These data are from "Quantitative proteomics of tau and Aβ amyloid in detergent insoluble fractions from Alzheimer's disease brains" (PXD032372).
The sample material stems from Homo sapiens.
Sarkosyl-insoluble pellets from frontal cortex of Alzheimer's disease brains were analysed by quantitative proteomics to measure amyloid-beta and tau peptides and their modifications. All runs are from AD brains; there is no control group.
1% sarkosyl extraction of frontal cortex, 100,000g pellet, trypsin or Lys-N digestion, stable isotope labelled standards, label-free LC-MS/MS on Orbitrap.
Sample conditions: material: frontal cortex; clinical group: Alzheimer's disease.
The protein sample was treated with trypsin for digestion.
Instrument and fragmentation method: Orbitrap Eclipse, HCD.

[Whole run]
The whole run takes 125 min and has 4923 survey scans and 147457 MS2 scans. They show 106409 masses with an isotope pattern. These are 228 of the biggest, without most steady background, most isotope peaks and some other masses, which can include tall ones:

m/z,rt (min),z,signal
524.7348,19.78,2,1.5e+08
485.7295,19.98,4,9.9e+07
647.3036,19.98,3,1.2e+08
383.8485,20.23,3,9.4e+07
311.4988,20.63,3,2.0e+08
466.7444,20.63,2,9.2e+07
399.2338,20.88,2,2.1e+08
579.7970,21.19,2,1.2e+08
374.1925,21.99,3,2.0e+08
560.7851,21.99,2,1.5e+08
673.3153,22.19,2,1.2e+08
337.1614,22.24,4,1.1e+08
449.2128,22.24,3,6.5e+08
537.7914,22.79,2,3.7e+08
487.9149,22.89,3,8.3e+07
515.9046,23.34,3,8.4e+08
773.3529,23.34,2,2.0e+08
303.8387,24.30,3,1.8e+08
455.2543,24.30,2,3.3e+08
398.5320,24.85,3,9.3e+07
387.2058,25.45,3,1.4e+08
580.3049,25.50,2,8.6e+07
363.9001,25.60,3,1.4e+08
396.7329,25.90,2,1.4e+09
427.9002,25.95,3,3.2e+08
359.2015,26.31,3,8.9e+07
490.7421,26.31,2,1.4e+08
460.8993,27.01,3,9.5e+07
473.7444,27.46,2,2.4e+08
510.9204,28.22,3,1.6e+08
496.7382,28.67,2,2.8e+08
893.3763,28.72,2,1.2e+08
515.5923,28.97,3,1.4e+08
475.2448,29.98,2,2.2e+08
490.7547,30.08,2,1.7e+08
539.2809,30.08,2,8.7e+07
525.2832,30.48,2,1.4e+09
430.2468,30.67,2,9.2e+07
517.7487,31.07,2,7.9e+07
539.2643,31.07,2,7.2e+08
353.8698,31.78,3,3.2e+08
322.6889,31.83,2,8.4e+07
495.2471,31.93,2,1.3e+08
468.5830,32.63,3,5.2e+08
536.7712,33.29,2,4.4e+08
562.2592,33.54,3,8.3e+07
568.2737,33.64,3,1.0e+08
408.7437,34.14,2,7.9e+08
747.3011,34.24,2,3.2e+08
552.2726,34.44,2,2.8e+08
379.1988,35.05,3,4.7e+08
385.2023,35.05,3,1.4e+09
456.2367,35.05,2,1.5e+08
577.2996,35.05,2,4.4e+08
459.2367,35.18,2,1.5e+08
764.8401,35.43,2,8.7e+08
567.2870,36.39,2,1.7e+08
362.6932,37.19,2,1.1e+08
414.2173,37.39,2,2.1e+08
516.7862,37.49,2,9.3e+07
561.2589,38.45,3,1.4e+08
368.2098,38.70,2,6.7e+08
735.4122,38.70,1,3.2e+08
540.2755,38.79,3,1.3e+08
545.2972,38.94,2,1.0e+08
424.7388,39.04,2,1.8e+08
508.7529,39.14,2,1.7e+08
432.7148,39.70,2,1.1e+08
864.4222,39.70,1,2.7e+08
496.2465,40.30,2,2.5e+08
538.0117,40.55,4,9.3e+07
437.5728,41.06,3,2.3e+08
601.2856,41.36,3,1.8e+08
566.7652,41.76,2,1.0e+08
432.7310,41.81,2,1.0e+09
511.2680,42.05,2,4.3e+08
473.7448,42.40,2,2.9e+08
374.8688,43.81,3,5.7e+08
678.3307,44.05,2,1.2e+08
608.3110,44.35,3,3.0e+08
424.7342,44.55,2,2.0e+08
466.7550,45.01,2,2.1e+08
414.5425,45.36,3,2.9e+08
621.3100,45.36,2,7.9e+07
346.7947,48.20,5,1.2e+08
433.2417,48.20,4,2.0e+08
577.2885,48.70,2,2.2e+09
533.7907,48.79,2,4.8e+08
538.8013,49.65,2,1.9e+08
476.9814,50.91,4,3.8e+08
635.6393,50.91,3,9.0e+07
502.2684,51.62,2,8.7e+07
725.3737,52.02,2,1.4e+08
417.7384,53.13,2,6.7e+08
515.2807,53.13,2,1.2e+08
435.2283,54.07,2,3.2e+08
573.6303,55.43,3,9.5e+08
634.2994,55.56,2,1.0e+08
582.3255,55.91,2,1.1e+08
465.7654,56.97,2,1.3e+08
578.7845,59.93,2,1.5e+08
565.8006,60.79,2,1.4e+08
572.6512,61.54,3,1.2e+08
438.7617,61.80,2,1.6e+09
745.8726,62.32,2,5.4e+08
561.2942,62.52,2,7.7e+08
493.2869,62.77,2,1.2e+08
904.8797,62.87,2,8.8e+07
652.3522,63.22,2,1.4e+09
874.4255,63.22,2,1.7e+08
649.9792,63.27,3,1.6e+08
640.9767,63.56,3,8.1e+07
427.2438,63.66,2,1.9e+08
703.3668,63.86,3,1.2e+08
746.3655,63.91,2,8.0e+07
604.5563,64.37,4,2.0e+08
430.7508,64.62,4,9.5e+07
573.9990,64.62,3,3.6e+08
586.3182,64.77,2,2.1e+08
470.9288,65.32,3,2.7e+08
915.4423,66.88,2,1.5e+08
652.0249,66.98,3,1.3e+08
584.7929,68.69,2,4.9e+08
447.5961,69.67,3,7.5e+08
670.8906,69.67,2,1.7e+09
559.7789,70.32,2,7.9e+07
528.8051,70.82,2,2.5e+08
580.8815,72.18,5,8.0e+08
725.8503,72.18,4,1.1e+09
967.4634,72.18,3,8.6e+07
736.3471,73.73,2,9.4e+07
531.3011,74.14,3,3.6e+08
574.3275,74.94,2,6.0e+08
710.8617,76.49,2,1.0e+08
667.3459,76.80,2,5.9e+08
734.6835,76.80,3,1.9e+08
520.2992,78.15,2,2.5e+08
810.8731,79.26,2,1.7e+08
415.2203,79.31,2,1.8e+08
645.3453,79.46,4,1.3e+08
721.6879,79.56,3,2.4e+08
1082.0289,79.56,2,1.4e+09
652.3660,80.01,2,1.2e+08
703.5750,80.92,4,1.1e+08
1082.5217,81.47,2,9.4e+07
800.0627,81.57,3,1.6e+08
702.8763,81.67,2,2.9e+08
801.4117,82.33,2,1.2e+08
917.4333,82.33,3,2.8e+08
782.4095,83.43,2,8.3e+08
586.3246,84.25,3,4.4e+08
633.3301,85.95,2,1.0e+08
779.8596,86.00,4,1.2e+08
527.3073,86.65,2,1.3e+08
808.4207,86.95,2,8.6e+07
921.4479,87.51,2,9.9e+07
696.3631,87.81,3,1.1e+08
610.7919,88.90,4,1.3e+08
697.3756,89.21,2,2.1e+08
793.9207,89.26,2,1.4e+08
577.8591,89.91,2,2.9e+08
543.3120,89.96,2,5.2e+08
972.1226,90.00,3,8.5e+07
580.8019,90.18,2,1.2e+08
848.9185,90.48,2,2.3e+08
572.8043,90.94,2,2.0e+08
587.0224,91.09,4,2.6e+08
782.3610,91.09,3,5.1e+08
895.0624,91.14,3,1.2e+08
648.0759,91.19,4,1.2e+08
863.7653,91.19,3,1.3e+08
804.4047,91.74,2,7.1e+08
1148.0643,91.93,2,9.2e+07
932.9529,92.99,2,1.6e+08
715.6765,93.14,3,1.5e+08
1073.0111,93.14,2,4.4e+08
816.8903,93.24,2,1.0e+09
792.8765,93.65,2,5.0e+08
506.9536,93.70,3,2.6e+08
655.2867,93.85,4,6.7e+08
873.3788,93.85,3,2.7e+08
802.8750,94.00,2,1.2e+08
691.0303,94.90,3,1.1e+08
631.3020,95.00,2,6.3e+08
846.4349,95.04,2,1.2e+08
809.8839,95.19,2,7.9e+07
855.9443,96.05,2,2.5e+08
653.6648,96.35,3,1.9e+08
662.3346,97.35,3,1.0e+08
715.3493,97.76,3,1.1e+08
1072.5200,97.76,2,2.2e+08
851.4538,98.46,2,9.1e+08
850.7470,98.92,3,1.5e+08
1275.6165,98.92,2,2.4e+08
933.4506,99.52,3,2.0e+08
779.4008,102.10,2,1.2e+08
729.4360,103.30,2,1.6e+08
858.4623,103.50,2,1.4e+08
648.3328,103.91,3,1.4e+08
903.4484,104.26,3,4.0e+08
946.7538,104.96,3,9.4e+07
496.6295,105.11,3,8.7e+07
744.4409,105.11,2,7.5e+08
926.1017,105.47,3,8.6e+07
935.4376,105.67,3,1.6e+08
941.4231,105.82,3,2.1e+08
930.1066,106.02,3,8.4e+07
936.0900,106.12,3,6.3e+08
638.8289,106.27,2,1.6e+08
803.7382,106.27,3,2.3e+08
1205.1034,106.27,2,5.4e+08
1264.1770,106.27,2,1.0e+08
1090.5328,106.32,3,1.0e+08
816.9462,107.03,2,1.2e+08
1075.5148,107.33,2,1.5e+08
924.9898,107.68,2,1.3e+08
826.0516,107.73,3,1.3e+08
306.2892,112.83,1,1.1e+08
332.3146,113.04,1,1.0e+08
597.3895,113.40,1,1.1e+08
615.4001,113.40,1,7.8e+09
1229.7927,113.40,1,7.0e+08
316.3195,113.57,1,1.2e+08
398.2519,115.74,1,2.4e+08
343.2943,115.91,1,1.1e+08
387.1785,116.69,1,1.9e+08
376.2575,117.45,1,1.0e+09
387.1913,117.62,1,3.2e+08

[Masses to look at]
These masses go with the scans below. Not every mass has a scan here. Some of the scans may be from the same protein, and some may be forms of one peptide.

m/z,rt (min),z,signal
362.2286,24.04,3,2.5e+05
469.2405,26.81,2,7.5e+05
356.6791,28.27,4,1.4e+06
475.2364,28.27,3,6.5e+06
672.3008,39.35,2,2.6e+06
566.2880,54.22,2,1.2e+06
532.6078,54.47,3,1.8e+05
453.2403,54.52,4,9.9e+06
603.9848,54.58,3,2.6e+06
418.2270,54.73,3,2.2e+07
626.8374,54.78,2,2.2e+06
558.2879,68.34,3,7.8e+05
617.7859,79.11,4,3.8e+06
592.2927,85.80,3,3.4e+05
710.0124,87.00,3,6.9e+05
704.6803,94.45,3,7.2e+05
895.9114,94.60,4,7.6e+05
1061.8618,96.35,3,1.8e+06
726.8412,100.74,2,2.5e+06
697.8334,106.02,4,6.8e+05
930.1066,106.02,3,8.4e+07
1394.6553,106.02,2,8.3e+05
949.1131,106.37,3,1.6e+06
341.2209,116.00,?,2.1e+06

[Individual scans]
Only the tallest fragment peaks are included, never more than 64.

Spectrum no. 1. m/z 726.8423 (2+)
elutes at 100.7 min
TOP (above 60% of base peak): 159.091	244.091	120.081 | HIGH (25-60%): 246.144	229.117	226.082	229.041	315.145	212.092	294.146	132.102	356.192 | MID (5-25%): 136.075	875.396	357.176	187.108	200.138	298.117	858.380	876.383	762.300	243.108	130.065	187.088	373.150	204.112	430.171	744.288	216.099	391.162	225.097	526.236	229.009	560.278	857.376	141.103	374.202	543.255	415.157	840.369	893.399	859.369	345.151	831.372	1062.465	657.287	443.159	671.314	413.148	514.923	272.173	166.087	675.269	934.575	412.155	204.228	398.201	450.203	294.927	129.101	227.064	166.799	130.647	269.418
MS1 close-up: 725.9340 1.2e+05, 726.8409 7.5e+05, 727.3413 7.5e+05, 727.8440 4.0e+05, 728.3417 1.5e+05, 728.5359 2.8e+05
Possible identities:
1. ENFSGGTSLWQNI | 99%
Fragment matches:
ion	m/z
imm. F	120.081
y1	132.102
imm. W	159.091
a2	216.099
b2-H2O	226.082
b2-NH3	227.064
y2-NH3	229.117
internal-QN	243.108
b2	244.091
y2	246.144
internal-WQ	315.145
y3-H2O	356.192
y3-NH3	357.176
b3-H2O	373.150
y3	374.202
b3	391.162
y4-NH3	543.255
y4	560.278
b7-H2O	675.269
b8-H2O	762.300
b9-H2O	875.396
b9	893.399

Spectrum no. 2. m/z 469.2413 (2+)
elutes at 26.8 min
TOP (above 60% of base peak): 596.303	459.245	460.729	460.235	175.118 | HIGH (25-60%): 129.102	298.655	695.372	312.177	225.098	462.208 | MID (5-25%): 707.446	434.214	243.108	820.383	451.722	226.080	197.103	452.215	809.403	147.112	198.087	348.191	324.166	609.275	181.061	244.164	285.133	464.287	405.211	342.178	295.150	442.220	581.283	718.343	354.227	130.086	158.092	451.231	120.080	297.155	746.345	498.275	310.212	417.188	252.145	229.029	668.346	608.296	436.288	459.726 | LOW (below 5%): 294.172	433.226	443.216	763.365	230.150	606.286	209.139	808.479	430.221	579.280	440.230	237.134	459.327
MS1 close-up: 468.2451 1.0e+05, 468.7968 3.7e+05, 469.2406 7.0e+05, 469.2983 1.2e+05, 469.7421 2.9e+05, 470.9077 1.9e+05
Possible identities:
1. QNVHFHR | 99%
Fragment matches:
ion	m/z
imm. F	120.080
y1-NH3	158.092
y1	175.118
internal-VH-CO	209.139
b2-H2O	225.098
b2-NH3	226.080
internal-VH	237.134
b2	243.108
internal-HF	285.133
y2-NH3	295.150
y4 2+	298.655
y2	312.177
b3-H2O	324.166
b3	342.178
y5 2+	348.191
y6 2+	405.211
y3-NH3	442.220
y3	459.245
precursor-H2O 2+	460.235
precursor-NH3 2+	460.729
b4-NH3	462.208
y4-NH3	579.280
y4	596.303
b5-H2O	608.296
b5-NH3	609.275
y5	695.372
b6	763.365

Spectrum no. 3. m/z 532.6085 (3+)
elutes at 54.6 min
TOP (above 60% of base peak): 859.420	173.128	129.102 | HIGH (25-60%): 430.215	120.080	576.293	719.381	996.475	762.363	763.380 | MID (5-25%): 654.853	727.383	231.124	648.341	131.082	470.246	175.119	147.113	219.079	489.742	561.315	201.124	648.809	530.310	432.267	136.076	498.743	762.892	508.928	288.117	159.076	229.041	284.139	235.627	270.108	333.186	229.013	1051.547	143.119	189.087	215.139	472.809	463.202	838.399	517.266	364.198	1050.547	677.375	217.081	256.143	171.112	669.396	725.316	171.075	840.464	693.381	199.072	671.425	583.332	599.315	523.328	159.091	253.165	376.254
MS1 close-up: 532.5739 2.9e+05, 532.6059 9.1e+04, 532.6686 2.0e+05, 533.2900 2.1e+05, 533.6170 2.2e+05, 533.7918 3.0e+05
Possible identities:
1. ASEALKHPWIC[+57.0215]QR | 99%
Fragment matches:
ion	m/z
a2	131.082
b2	159.076
imm. W	159.091
y1	175.119
b3-H2O	270.108
b3	288.117
y6 2+	430.215
y3	463.202
y7 2+	498.743
y12 3+	508.928
y4	576.293
y10 2+	654.853
y11 2+	719.381
y5	762.363
y12 2+	762.892
y6	859.420
y7	996.475

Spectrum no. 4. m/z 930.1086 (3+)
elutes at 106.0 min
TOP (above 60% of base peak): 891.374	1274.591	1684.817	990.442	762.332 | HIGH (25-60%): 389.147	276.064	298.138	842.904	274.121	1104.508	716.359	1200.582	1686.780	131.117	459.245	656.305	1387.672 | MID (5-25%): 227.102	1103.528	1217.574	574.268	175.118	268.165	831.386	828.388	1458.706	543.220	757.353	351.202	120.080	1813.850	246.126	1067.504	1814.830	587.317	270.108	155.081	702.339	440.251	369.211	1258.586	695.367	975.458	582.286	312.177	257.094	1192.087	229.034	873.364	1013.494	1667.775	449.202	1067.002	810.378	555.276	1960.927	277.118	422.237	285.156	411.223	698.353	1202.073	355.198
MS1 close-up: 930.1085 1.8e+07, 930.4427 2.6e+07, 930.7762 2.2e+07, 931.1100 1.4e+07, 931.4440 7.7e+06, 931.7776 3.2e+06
Possible identities:
1. IC[+57.0215]DPGLTAFEPEALGNLVEGMDFHR | 99%
Fragment matches:
ion	m/z
imm. F	120.080
internal-PG	155.081
y1	175.118
internal-EP	227.102
a2	246.126
internal-PGL	268.165
internal-DPG	270.108
b2	274.121
internal-C[+57.0215]D	276.064
internal-FE	277.118
internal-LGN	285.156
internal-PEA	298.138
y2	312.177
internal-PGLT	369.211
b3	389.147
internal-PEAL	411.223
internal-PGLTA	440.251
internal-TAFE	449.202
y3	459.245
b5	543.220
y4	574.268
internal-PEALGN	582.286
internal-PGLTAF	587.317
b6	656.305
b7	757.353
y6	762.332
b8-H2O	810.378
b8	828.388
y15 2+	842.904
y7-H2O	873.364
y7	891.374
b9	975.458
y8	990.442
y19 2+	1067.002
y19 2+ M+1	1067.504
y9	1103.528
b10	1104.508
y22 2+	1200.582
y10	1217.574
y11	1274.591
y12	1387.672
y13	1458.706
b16-H2O	1667.775
y15	1684.817
y16	1813.850
y17	1960.927

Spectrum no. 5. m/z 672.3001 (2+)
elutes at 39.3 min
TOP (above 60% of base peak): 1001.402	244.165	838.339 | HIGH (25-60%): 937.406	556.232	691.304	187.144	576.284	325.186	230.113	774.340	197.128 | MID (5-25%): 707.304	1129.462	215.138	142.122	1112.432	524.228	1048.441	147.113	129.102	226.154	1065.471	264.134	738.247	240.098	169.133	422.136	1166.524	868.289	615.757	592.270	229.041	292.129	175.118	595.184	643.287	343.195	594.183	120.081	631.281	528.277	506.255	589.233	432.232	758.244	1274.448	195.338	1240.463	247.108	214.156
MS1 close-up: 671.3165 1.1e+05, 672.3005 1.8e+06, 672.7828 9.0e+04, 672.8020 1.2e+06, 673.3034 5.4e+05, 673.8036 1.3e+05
Possible identities:
1. LTQYM[+15.9949]DGSGMPK | 85%
2. LTQYMDGSGM[+15.9949]PK | 10%
Fragment matches under the best match:
ion	m/z
y1-H2O	129.102
y1	147.113
a2	187.144
b2-H2O	197.128
b2	215.138
y2-H2O	226.154
internal-TQ	230.113
y2	244.165
internal-QY-CO	264.134
internal-QY	292.129
b3-H2O	325.186
b3	343.195
b4	506.255
y10-H2O 2+	556.232
y6	576.284
y11 2+	615.757
y7	691.304
y8-CH4SO	774.340
y8	838.339
y9-CH4SO	937.406
y9	1001.402
y10-NH3	1112.432
y10	1129.462

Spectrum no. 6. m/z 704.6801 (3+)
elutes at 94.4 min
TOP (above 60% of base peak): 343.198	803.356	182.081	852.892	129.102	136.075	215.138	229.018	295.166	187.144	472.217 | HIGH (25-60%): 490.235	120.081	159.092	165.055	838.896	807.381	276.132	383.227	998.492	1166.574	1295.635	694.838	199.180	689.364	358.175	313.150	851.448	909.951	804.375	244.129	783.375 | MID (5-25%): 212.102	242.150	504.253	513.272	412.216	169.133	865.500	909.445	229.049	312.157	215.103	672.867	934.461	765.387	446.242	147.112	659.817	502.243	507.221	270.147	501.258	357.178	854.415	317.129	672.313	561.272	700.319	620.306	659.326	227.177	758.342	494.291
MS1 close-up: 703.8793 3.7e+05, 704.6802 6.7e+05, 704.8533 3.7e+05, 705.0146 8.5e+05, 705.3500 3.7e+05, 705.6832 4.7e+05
Possible identities:
1. KDPYGKPVDMWAC[+57.0215]GVILY | 99%
Fragment matches:
ion	m/z
imm. Y	136.075
imm. W	159.092
y1	182.081
b2	244.129
y2	295.166
internal-PVD	312.157
internal-C[+57.0215]GV	317.129
internal-PYGK	446.242
b4	504.253
b5	561.272
b11 2+	659.326
b6	689.364
b12 2+	694.838
b14 2+	803.356
b15 2+	852.892
b16 2+	909.445
b16 2+ M+1	909.951

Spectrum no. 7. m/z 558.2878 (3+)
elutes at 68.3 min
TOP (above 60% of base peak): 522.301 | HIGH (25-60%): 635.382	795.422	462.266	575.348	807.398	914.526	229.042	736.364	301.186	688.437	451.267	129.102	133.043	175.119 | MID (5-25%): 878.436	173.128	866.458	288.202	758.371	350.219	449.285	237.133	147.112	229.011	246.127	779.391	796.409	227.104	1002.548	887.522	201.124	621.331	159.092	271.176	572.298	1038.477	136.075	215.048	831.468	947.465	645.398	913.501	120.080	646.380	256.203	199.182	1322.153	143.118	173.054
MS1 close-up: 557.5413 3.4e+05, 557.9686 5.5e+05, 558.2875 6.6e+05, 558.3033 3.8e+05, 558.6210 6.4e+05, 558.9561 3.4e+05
Possible identities:
1. VHLVGDDAAC[+57.0215]IAYIR | 99%
Fragment matches:
ion	m/z
imm. C(cam)	133.043
imm. Y	136.075
internal-GD	173.054
y1	175.119
b2	237.133
y2-NH3	271.176
y2	288.202
b3	350.219
b4	449.285
y3	451.267
y4	522.301
b6	621.331
y5	635.382
b7	736.364
y6	795.422
b8	807.398
y7	866.458
b9	878.436
b10	1038.477

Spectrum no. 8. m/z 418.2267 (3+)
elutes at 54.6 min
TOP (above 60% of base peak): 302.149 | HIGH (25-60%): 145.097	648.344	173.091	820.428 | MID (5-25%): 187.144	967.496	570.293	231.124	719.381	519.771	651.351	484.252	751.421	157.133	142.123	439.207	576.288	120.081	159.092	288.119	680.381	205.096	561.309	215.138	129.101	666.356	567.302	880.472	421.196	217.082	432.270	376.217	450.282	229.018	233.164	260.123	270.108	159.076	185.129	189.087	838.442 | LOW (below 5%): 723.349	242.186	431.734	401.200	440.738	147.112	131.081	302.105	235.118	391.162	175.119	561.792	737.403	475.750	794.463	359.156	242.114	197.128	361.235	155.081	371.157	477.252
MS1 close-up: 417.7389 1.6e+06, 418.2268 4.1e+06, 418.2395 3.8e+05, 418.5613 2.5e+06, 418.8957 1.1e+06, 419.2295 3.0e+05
Possible identities:
1. ITASEALKHPW | 99%
Fragment matches:
ion	m/z
internal-AS-CO	131.081
internal-TA-CO	145.097
internal-TA-H2O	155.081
internal-AL-CO	157.133
internal-AS	159.076
imm. W	159.092
internal-TA	173.091
internal-AL	185.129
a2	187.144
internal-SE-CO	189.087
b2-H2O	197.128
y1	205.096
b2	215.138
internal-SE	217.082
internal-HP	235.118
internal-TAS-H2O	242.114
internal-LK	242.186
internal-TAS	260.123
internal-ASE-H2O	270.108
internal-ASE	288.119
y2	302.149
internal-ASEA	359.156
y6 2+	376.217
internal-SEAL	401.200
y3-H2O	421.196
y7-H2O 2+	431.734
y3	439.207
y7 2+	440.738
internal-ALKH	450.282
y8 2+	484.252
y9 2+	519.771
y4	567.302
y10 2+	570.293
y5	680.381
y6	751.421
y7	880.472
y8	967.496

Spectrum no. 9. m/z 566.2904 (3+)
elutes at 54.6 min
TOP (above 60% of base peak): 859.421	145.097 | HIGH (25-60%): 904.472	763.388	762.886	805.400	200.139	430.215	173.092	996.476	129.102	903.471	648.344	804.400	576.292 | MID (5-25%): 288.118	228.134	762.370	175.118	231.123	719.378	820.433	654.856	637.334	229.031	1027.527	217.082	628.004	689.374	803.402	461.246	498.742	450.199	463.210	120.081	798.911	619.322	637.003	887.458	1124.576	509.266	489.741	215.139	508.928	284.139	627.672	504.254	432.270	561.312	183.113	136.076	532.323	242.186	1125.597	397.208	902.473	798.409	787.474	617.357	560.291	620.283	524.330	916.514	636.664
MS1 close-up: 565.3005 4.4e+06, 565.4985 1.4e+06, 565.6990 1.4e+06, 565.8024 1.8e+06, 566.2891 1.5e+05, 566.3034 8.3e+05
Against scan 3, the neutral mass is about 101.05 Da heavier. Shared peaks include scan 3's y6, y6 2+, y7, y7 2+, y10 2+, y11 2+, y12 2+ and y12 3+.
Possible identities:
1. TASEALKHPWIC[+57.0215]QR | 99%
Fragment matches:
ion	m/z
a2	145.097
b2	173.092
y1	175.118
internal-SE	217.082
internal-LK	242.186
internal-PW	284.139
internal-ASE	288.118
y6 2+	430.215
y3	463.210
y7 2+	498.742
y12 3+	508.928
y12 3+ M+1	509.266
precursor-H2O 3+	560.291
y4	576.292
y10 2+	654.856
y11 2+	719.378
y5	762.370
y12 2+	762.886
y12 2+ M+1	763.388
y13 2+	798.409
y13 2+ M+1	798.911
b8-H2O	820.433
y6	859.421
y7	996.476
y8	1124.576

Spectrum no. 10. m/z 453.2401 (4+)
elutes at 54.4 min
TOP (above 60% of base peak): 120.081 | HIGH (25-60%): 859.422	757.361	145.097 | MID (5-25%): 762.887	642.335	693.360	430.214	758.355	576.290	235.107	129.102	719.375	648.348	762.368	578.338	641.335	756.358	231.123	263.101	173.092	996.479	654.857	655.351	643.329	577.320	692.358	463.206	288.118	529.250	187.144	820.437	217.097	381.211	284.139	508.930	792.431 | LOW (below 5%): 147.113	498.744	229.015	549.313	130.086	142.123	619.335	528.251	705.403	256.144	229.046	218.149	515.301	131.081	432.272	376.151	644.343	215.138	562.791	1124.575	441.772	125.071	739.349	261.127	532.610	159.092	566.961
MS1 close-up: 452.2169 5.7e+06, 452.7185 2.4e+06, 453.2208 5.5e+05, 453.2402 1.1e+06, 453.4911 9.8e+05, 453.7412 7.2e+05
Compared with scan 9, the neutral mass is about 113.08 Da heavier. Recurring here: scan 9's y6 2+, y7, y7 2+, y8, y10 2+, y11 2+, y12 2+ and y12 3+.
Possible identities:
1. ITASEALKHPWIC[+57.0215]QR | 99%
Fragment matches:
ion	m/z
imm. W	159.092
a2	187.144
b2	215.138
internal-ASE	288.118
y6 2+	430.214
y3	463.206
y7 2+	498.744
y12 3+	508.930
y13 3+	532.610
y8 2+	562.791
y4	576.290
y9 2+	619.335
y10 2+	654.857
y11 2+	719.375
y5	762.368
y12 2+	762.887
y6	859.422
y7	996.479
y8	1124.575

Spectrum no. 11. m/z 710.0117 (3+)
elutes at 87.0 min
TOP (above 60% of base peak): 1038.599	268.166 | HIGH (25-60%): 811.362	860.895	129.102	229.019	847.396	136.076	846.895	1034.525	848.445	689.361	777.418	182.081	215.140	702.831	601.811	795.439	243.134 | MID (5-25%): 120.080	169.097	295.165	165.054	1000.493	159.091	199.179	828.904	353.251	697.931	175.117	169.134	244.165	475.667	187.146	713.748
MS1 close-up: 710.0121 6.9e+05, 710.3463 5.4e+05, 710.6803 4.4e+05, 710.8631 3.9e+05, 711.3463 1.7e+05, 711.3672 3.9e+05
Compared with scan 6, the neutral mass is about 15.99 Da heavier. Shared peaks include that scan's b6, y1 and y2. Shifted by that mass, divided by the ion's charge: scan 6's b12 2+ to 702.831, b14 2+ to 811.362, b15 2+ to 860.895.
Possible identities:
1. KDPYGKPVDM[+15.9949]WAC[+57.0215]GVILY | 75%
2. KDPYGKPVDMW[+15.9949]AC[+57.0215]GVILY | 10%
Fragment matches under the best match:
ion	m/z
imm. Y	136.076
imm. W	159.091
y1	182.081
y2	295.165
b6	689.361
b12 2+	702.831
b14 2+	811.362
b15 2+	860.895

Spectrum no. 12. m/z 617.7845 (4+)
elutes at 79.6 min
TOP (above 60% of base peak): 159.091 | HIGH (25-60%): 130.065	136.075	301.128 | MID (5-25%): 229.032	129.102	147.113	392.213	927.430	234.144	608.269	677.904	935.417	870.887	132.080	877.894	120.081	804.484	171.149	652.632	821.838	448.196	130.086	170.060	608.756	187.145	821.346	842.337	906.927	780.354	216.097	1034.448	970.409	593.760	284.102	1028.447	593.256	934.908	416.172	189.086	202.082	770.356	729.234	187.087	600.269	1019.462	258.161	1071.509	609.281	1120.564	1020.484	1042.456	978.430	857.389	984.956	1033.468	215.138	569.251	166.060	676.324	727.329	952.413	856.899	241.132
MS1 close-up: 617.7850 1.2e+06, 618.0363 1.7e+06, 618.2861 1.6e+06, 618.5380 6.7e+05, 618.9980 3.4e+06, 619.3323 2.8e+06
Possible identities: not identified

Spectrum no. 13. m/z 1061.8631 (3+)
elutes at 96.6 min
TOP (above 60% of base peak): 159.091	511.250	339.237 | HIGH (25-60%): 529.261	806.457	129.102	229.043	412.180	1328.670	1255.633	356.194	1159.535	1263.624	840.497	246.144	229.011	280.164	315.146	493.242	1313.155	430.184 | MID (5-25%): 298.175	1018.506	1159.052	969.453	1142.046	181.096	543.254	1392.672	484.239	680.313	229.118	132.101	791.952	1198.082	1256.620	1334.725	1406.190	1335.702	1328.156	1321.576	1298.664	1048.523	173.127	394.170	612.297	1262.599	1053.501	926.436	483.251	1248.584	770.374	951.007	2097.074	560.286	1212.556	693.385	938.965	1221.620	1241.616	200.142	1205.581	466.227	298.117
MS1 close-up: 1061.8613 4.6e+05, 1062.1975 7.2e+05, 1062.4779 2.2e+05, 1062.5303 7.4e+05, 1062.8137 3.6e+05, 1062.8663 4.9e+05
Possible identities:
1. SGSPTVPIKPPC[+57.0215]IPN[+0.9840]GKENFSGGTSLWQNI | 45%
2. SGSPTVPIKPPC[+57.0215]IPNGKEN[+0.9840]FSGGTSLWQNI | 15%
Fragment matches under the best match:
ion	m/z
y1	132.101
imm. W	159.091
y2-NH3	229.118
y2	246.144
internal-PTV-H2O	280.164
internal-PTV	298.175
internal-PIK	339.237
y3-H2O	356.194
b5-H2O	412.180
b6-H2O	511.250
b6	529.261
y4-NH3	543.254
y4	560.286
y19-NH3 2+	1053.501
y21 2+	1159.052
b12	1221.620
y24 2+	1328.156
b13	1334.725

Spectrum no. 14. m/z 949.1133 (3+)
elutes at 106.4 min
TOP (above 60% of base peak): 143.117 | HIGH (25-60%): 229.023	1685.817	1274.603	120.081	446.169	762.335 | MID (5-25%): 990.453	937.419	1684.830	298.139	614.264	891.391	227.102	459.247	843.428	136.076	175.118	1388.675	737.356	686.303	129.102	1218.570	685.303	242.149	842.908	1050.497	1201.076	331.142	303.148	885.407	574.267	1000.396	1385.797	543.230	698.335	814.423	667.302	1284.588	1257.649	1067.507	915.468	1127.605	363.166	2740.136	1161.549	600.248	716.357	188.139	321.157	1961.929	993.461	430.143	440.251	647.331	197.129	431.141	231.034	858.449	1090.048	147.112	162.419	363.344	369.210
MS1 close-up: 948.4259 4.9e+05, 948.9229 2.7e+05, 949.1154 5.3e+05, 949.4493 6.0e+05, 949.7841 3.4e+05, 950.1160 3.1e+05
Relative to scan 4, this peptide measures about 57.01 Da heavier. Shared peaks include scan 4's y3, y4, y6, y7, y8, y11, y15 and y15 2+. Moved by the same mass: scan 4's b2 to 331.142, b3 to 446.169, b5 to 600.248, b8 to 885.407.
Possible identities:
1. [+57.0215]-IC[+57.0215]DPGLTAFEPEALGNLVEGMDFHR | 90%
Fragment matches:
ion	m/z
imm. F	120.081
a1	143.117
y1	175.118
internal-ALG	242.149
internal-PEA	298.139
a2	303.148
b2	331.142
internal-PGLTA	440.251
b3	446.169
y3	459.247
b4	543.230
y4	574.267
b5	600.248
y6	762.335
y15 2+	842.908
b8	885.407
y7	891.391
y8	990.453
y11	1274.603
y15	1684.830

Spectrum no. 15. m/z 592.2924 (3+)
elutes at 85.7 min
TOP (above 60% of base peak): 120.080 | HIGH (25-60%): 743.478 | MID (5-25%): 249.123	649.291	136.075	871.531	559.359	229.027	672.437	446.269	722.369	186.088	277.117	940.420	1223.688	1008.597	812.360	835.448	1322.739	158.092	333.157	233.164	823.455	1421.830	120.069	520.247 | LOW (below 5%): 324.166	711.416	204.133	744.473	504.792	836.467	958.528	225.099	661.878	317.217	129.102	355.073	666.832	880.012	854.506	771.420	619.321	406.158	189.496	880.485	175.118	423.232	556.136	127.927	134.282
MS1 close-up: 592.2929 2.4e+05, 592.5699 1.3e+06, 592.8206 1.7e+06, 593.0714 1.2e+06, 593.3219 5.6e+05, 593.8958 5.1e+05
Possible identities:
1. RFTDEYQLFEELGK | 99%
Fragment matches:
ion	m/z
imm. F	120.080
y1-H2O	129.102
imm. Y	136.075
y2	204.133
internal-FT	249.123
internal-FE	277.117
y3	317.217
internal-FEE	406.158
y4	446.269
b4	520.247
b5	649.291
y6	722.369
b6	812.360
y7	835.448
b7	940.420

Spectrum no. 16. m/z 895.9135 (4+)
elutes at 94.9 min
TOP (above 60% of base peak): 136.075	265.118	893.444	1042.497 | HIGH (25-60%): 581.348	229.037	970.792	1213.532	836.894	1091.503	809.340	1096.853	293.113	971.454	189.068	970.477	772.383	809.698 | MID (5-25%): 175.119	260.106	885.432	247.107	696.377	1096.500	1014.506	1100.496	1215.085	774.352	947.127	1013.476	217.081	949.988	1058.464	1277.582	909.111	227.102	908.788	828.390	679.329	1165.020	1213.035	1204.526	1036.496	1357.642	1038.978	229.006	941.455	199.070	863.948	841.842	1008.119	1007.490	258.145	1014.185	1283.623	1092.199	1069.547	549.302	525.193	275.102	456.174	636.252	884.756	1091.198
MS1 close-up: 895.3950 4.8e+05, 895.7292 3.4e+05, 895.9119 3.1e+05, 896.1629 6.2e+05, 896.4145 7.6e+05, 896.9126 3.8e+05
Possible identities:
1. EYYSEADASHC[+57.0215]IQQILESVNHC[+57.0215]HLN[+0.9840]GIVHR | 90%
Fragment matches:
ion	m/z
imm. Y	136.075
y1	175.119
internal-SE-H2O	199.070
internal-SE	217.081
a2	265.118
b2-H2O	275.102
b2	293.113
b3	456.174
b4-H2O	525.193
y5	581.348
y11 2+	679.329
y6	696.377
y13 2+	772.383
y14-NH3 2+	828.390
y14 2+	836.894
b14 2+	841.842
y22 3+	884.756
y15 2+	893.444
y16-NH3 2+	941.455
y16 2+	949.988
y25 3+	970.477
y26 3+	1013.476
y27 3+	1042.497
y18-NH3 2+	1069.547
y28 3+	1096.853
y11	1357.642

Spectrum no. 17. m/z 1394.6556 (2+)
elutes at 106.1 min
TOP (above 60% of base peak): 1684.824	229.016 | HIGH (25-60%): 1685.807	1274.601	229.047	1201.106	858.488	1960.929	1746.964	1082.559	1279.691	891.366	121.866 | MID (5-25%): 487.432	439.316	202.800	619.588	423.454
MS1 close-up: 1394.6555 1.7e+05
Same neutral mass as scan 4, in a different charge state and at about the same time. Shared peaks include scan 4's y7, y11, y15 and y17.
Possible identities:
1. IC[+57.0215]DPGLTAFEPEALGNLVEGMDFHR | 60%
Fragment matches:
ion	m/z
y7	891.366
y11	1274.601
y15	1684.824
b16	1685.807
y17	1960.929

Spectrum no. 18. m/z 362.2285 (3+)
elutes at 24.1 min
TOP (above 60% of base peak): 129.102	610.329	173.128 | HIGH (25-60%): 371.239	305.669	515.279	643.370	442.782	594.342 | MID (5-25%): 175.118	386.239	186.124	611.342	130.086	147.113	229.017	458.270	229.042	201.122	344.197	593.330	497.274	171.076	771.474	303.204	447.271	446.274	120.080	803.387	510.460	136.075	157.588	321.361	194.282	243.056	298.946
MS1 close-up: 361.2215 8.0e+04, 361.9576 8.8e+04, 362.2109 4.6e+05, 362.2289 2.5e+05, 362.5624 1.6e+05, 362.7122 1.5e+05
Possible identities:
1. SLLKKPDGVK | 99%
Fragment matches:
ion	m/z
y1-H2O	129.102
y1-NH3	130.086
y1	147.113
a2	173.128
b2	201.122
y3	303.204
y7 2+	386.239
y8 2+	442.782
y5-H2O	497.274
y5	515.279
y6	643.370
y7	771.474

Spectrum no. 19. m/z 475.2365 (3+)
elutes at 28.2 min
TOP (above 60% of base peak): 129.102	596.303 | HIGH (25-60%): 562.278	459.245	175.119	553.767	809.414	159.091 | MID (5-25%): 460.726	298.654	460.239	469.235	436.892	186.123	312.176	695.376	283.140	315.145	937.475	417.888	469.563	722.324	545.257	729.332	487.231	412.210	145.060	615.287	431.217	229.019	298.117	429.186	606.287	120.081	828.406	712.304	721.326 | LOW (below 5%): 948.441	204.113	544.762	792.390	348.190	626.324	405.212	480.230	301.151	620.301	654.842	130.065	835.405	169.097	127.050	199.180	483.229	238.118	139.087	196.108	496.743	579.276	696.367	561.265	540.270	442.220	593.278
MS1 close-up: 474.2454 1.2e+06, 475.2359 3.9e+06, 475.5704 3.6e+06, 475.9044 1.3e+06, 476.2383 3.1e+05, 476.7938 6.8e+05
Compared with scan 2, the neutral mass is about 486.22 Da heavier. The peaks in common include scan 2's y1, y2, y3, y4, y4 2+, y5, y5 2+ and y6 2+. Shifted by that mass: that scan's b2 to 729.332 (b6 here), b3 to 828.406 (b7 here).
Possible identities:
1. DGKWQNVHFHR | 99%
Fragment matches:
ion	m/z
imm. F	120.081
a2	145.060
imm. W	159.091
y1	175.119
internal-GK	186.123
b3-H2O	283.140
y4 2+	298.654
b3	301.151
y2	312.176
internal-WQ	315.145
y5 2+	348.190
y6 2+	405.212
y9 3+	417.888
internal-WQN	429.186
y10 3+	436.892
y3-NH3	442.220
y3	459.245
y7-NH3 2+	460.726
y7 2+	469.235
precursor-NH3 3+	469.563
b8 2+	483.229
b4	487.231
y8-NH3 2+	553.767
y8 2+	562.278
y4-NH3	579.276
y4	596.303
b5	615.287
y9 2+	626.324
y10 2+	654.842
y5	695.376
b6-NH3	712.304
b6	729.332
y6-NH3	792.390
y6	809.414
b7	828.406
y7	937.475
b8-NH3	948.441

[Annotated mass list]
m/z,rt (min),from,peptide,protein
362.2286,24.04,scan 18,SLLKKPDGVK,CAMK2D
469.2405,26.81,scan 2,QNVHFHR,CAMK2D
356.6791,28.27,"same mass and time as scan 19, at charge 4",DGKWQNVHFHR,CAMK2D
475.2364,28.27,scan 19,DGKWQNVHFHR,CAMK2D
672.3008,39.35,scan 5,LTQYM[+15.9949]DGSGMPK (site uncertain),CAMK2D
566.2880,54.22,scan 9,TASEALKHPWIC[+57.0215]QR,CAMK2D
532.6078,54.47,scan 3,ASEALKHPWIC[+57.0215]QR,CAMK2D
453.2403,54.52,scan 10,ITASEALKHPWIC[+57.0215]QR,CAMK2D
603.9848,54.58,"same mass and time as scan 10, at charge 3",ITASEALKHPWIC[+57.0215]QR,CAMK2D
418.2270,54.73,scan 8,ITASEALKHPW,CAMK2D
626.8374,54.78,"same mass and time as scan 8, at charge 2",ITASEALKHPW,CAMK2D
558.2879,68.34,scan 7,VHLVGDDAAC[+57.0215]IAYIR,CAMK2D
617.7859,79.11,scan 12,unassigned,-
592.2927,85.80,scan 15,RFTDEYQLFEELGK,CAMK2D
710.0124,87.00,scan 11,KDPYGKPVDM[+15.9949]WAC[+57.0215]GVILY (site uncertain),CAMK2D
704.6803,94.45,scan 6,KDPYGKPVDMWAC[+57.0215]GVILY,CAMK2D
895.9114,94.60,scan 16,EYYSEADASHC[+57.0215]IQQILESVNHC[+57.0215]HLN[+0.9840]GIVHR,CAMK2D
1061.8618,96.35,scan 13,SGSPTVPIKPPC[+57.0215]IPN[+0.9840]GKENFSGGTSLWQNI (only a guess),"CAMK2D, if the peptide is right"
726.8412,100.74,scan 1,ENFSGGTSLWQNI,CAMK2D
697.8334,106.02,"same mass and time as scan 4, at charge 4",IC[+57.0215]DPGLTAFEPEALGNLVEGMDFHR,CAMK2D
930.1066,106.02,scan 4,IC[+57.0215]DPGLTAFEPEALGNLVEGMDFHR,CAMK2D
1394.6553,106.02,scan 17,IC[+57.0215]DPGLTAFEPEALGNLVEGMDFHR (uncertain),"CAMK2D, if the peptide is right"
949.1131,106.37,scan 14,[+57.0215]-IC[+57.0215]DPGLTAFEPEALGNLVEGMDFHR,CAMK2D
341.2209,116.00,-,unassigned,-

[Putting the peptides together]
- Scans 1, 2, 3, 4, 5, 6, 7, 8, 9, 10, 11, 14, 15, 16, 18 and 19: 14 peptides of Calcium/calmodulin-dependent protein kinase type II subunit delta (CAMK2D, Q13557). These scans cover residues 9-22, 106-135, 188-205, 261-275, 319-328, 372-396, 419-445, 459-469 and 487-499 of its 499 residues. Scans 13 and 17 may belong here too.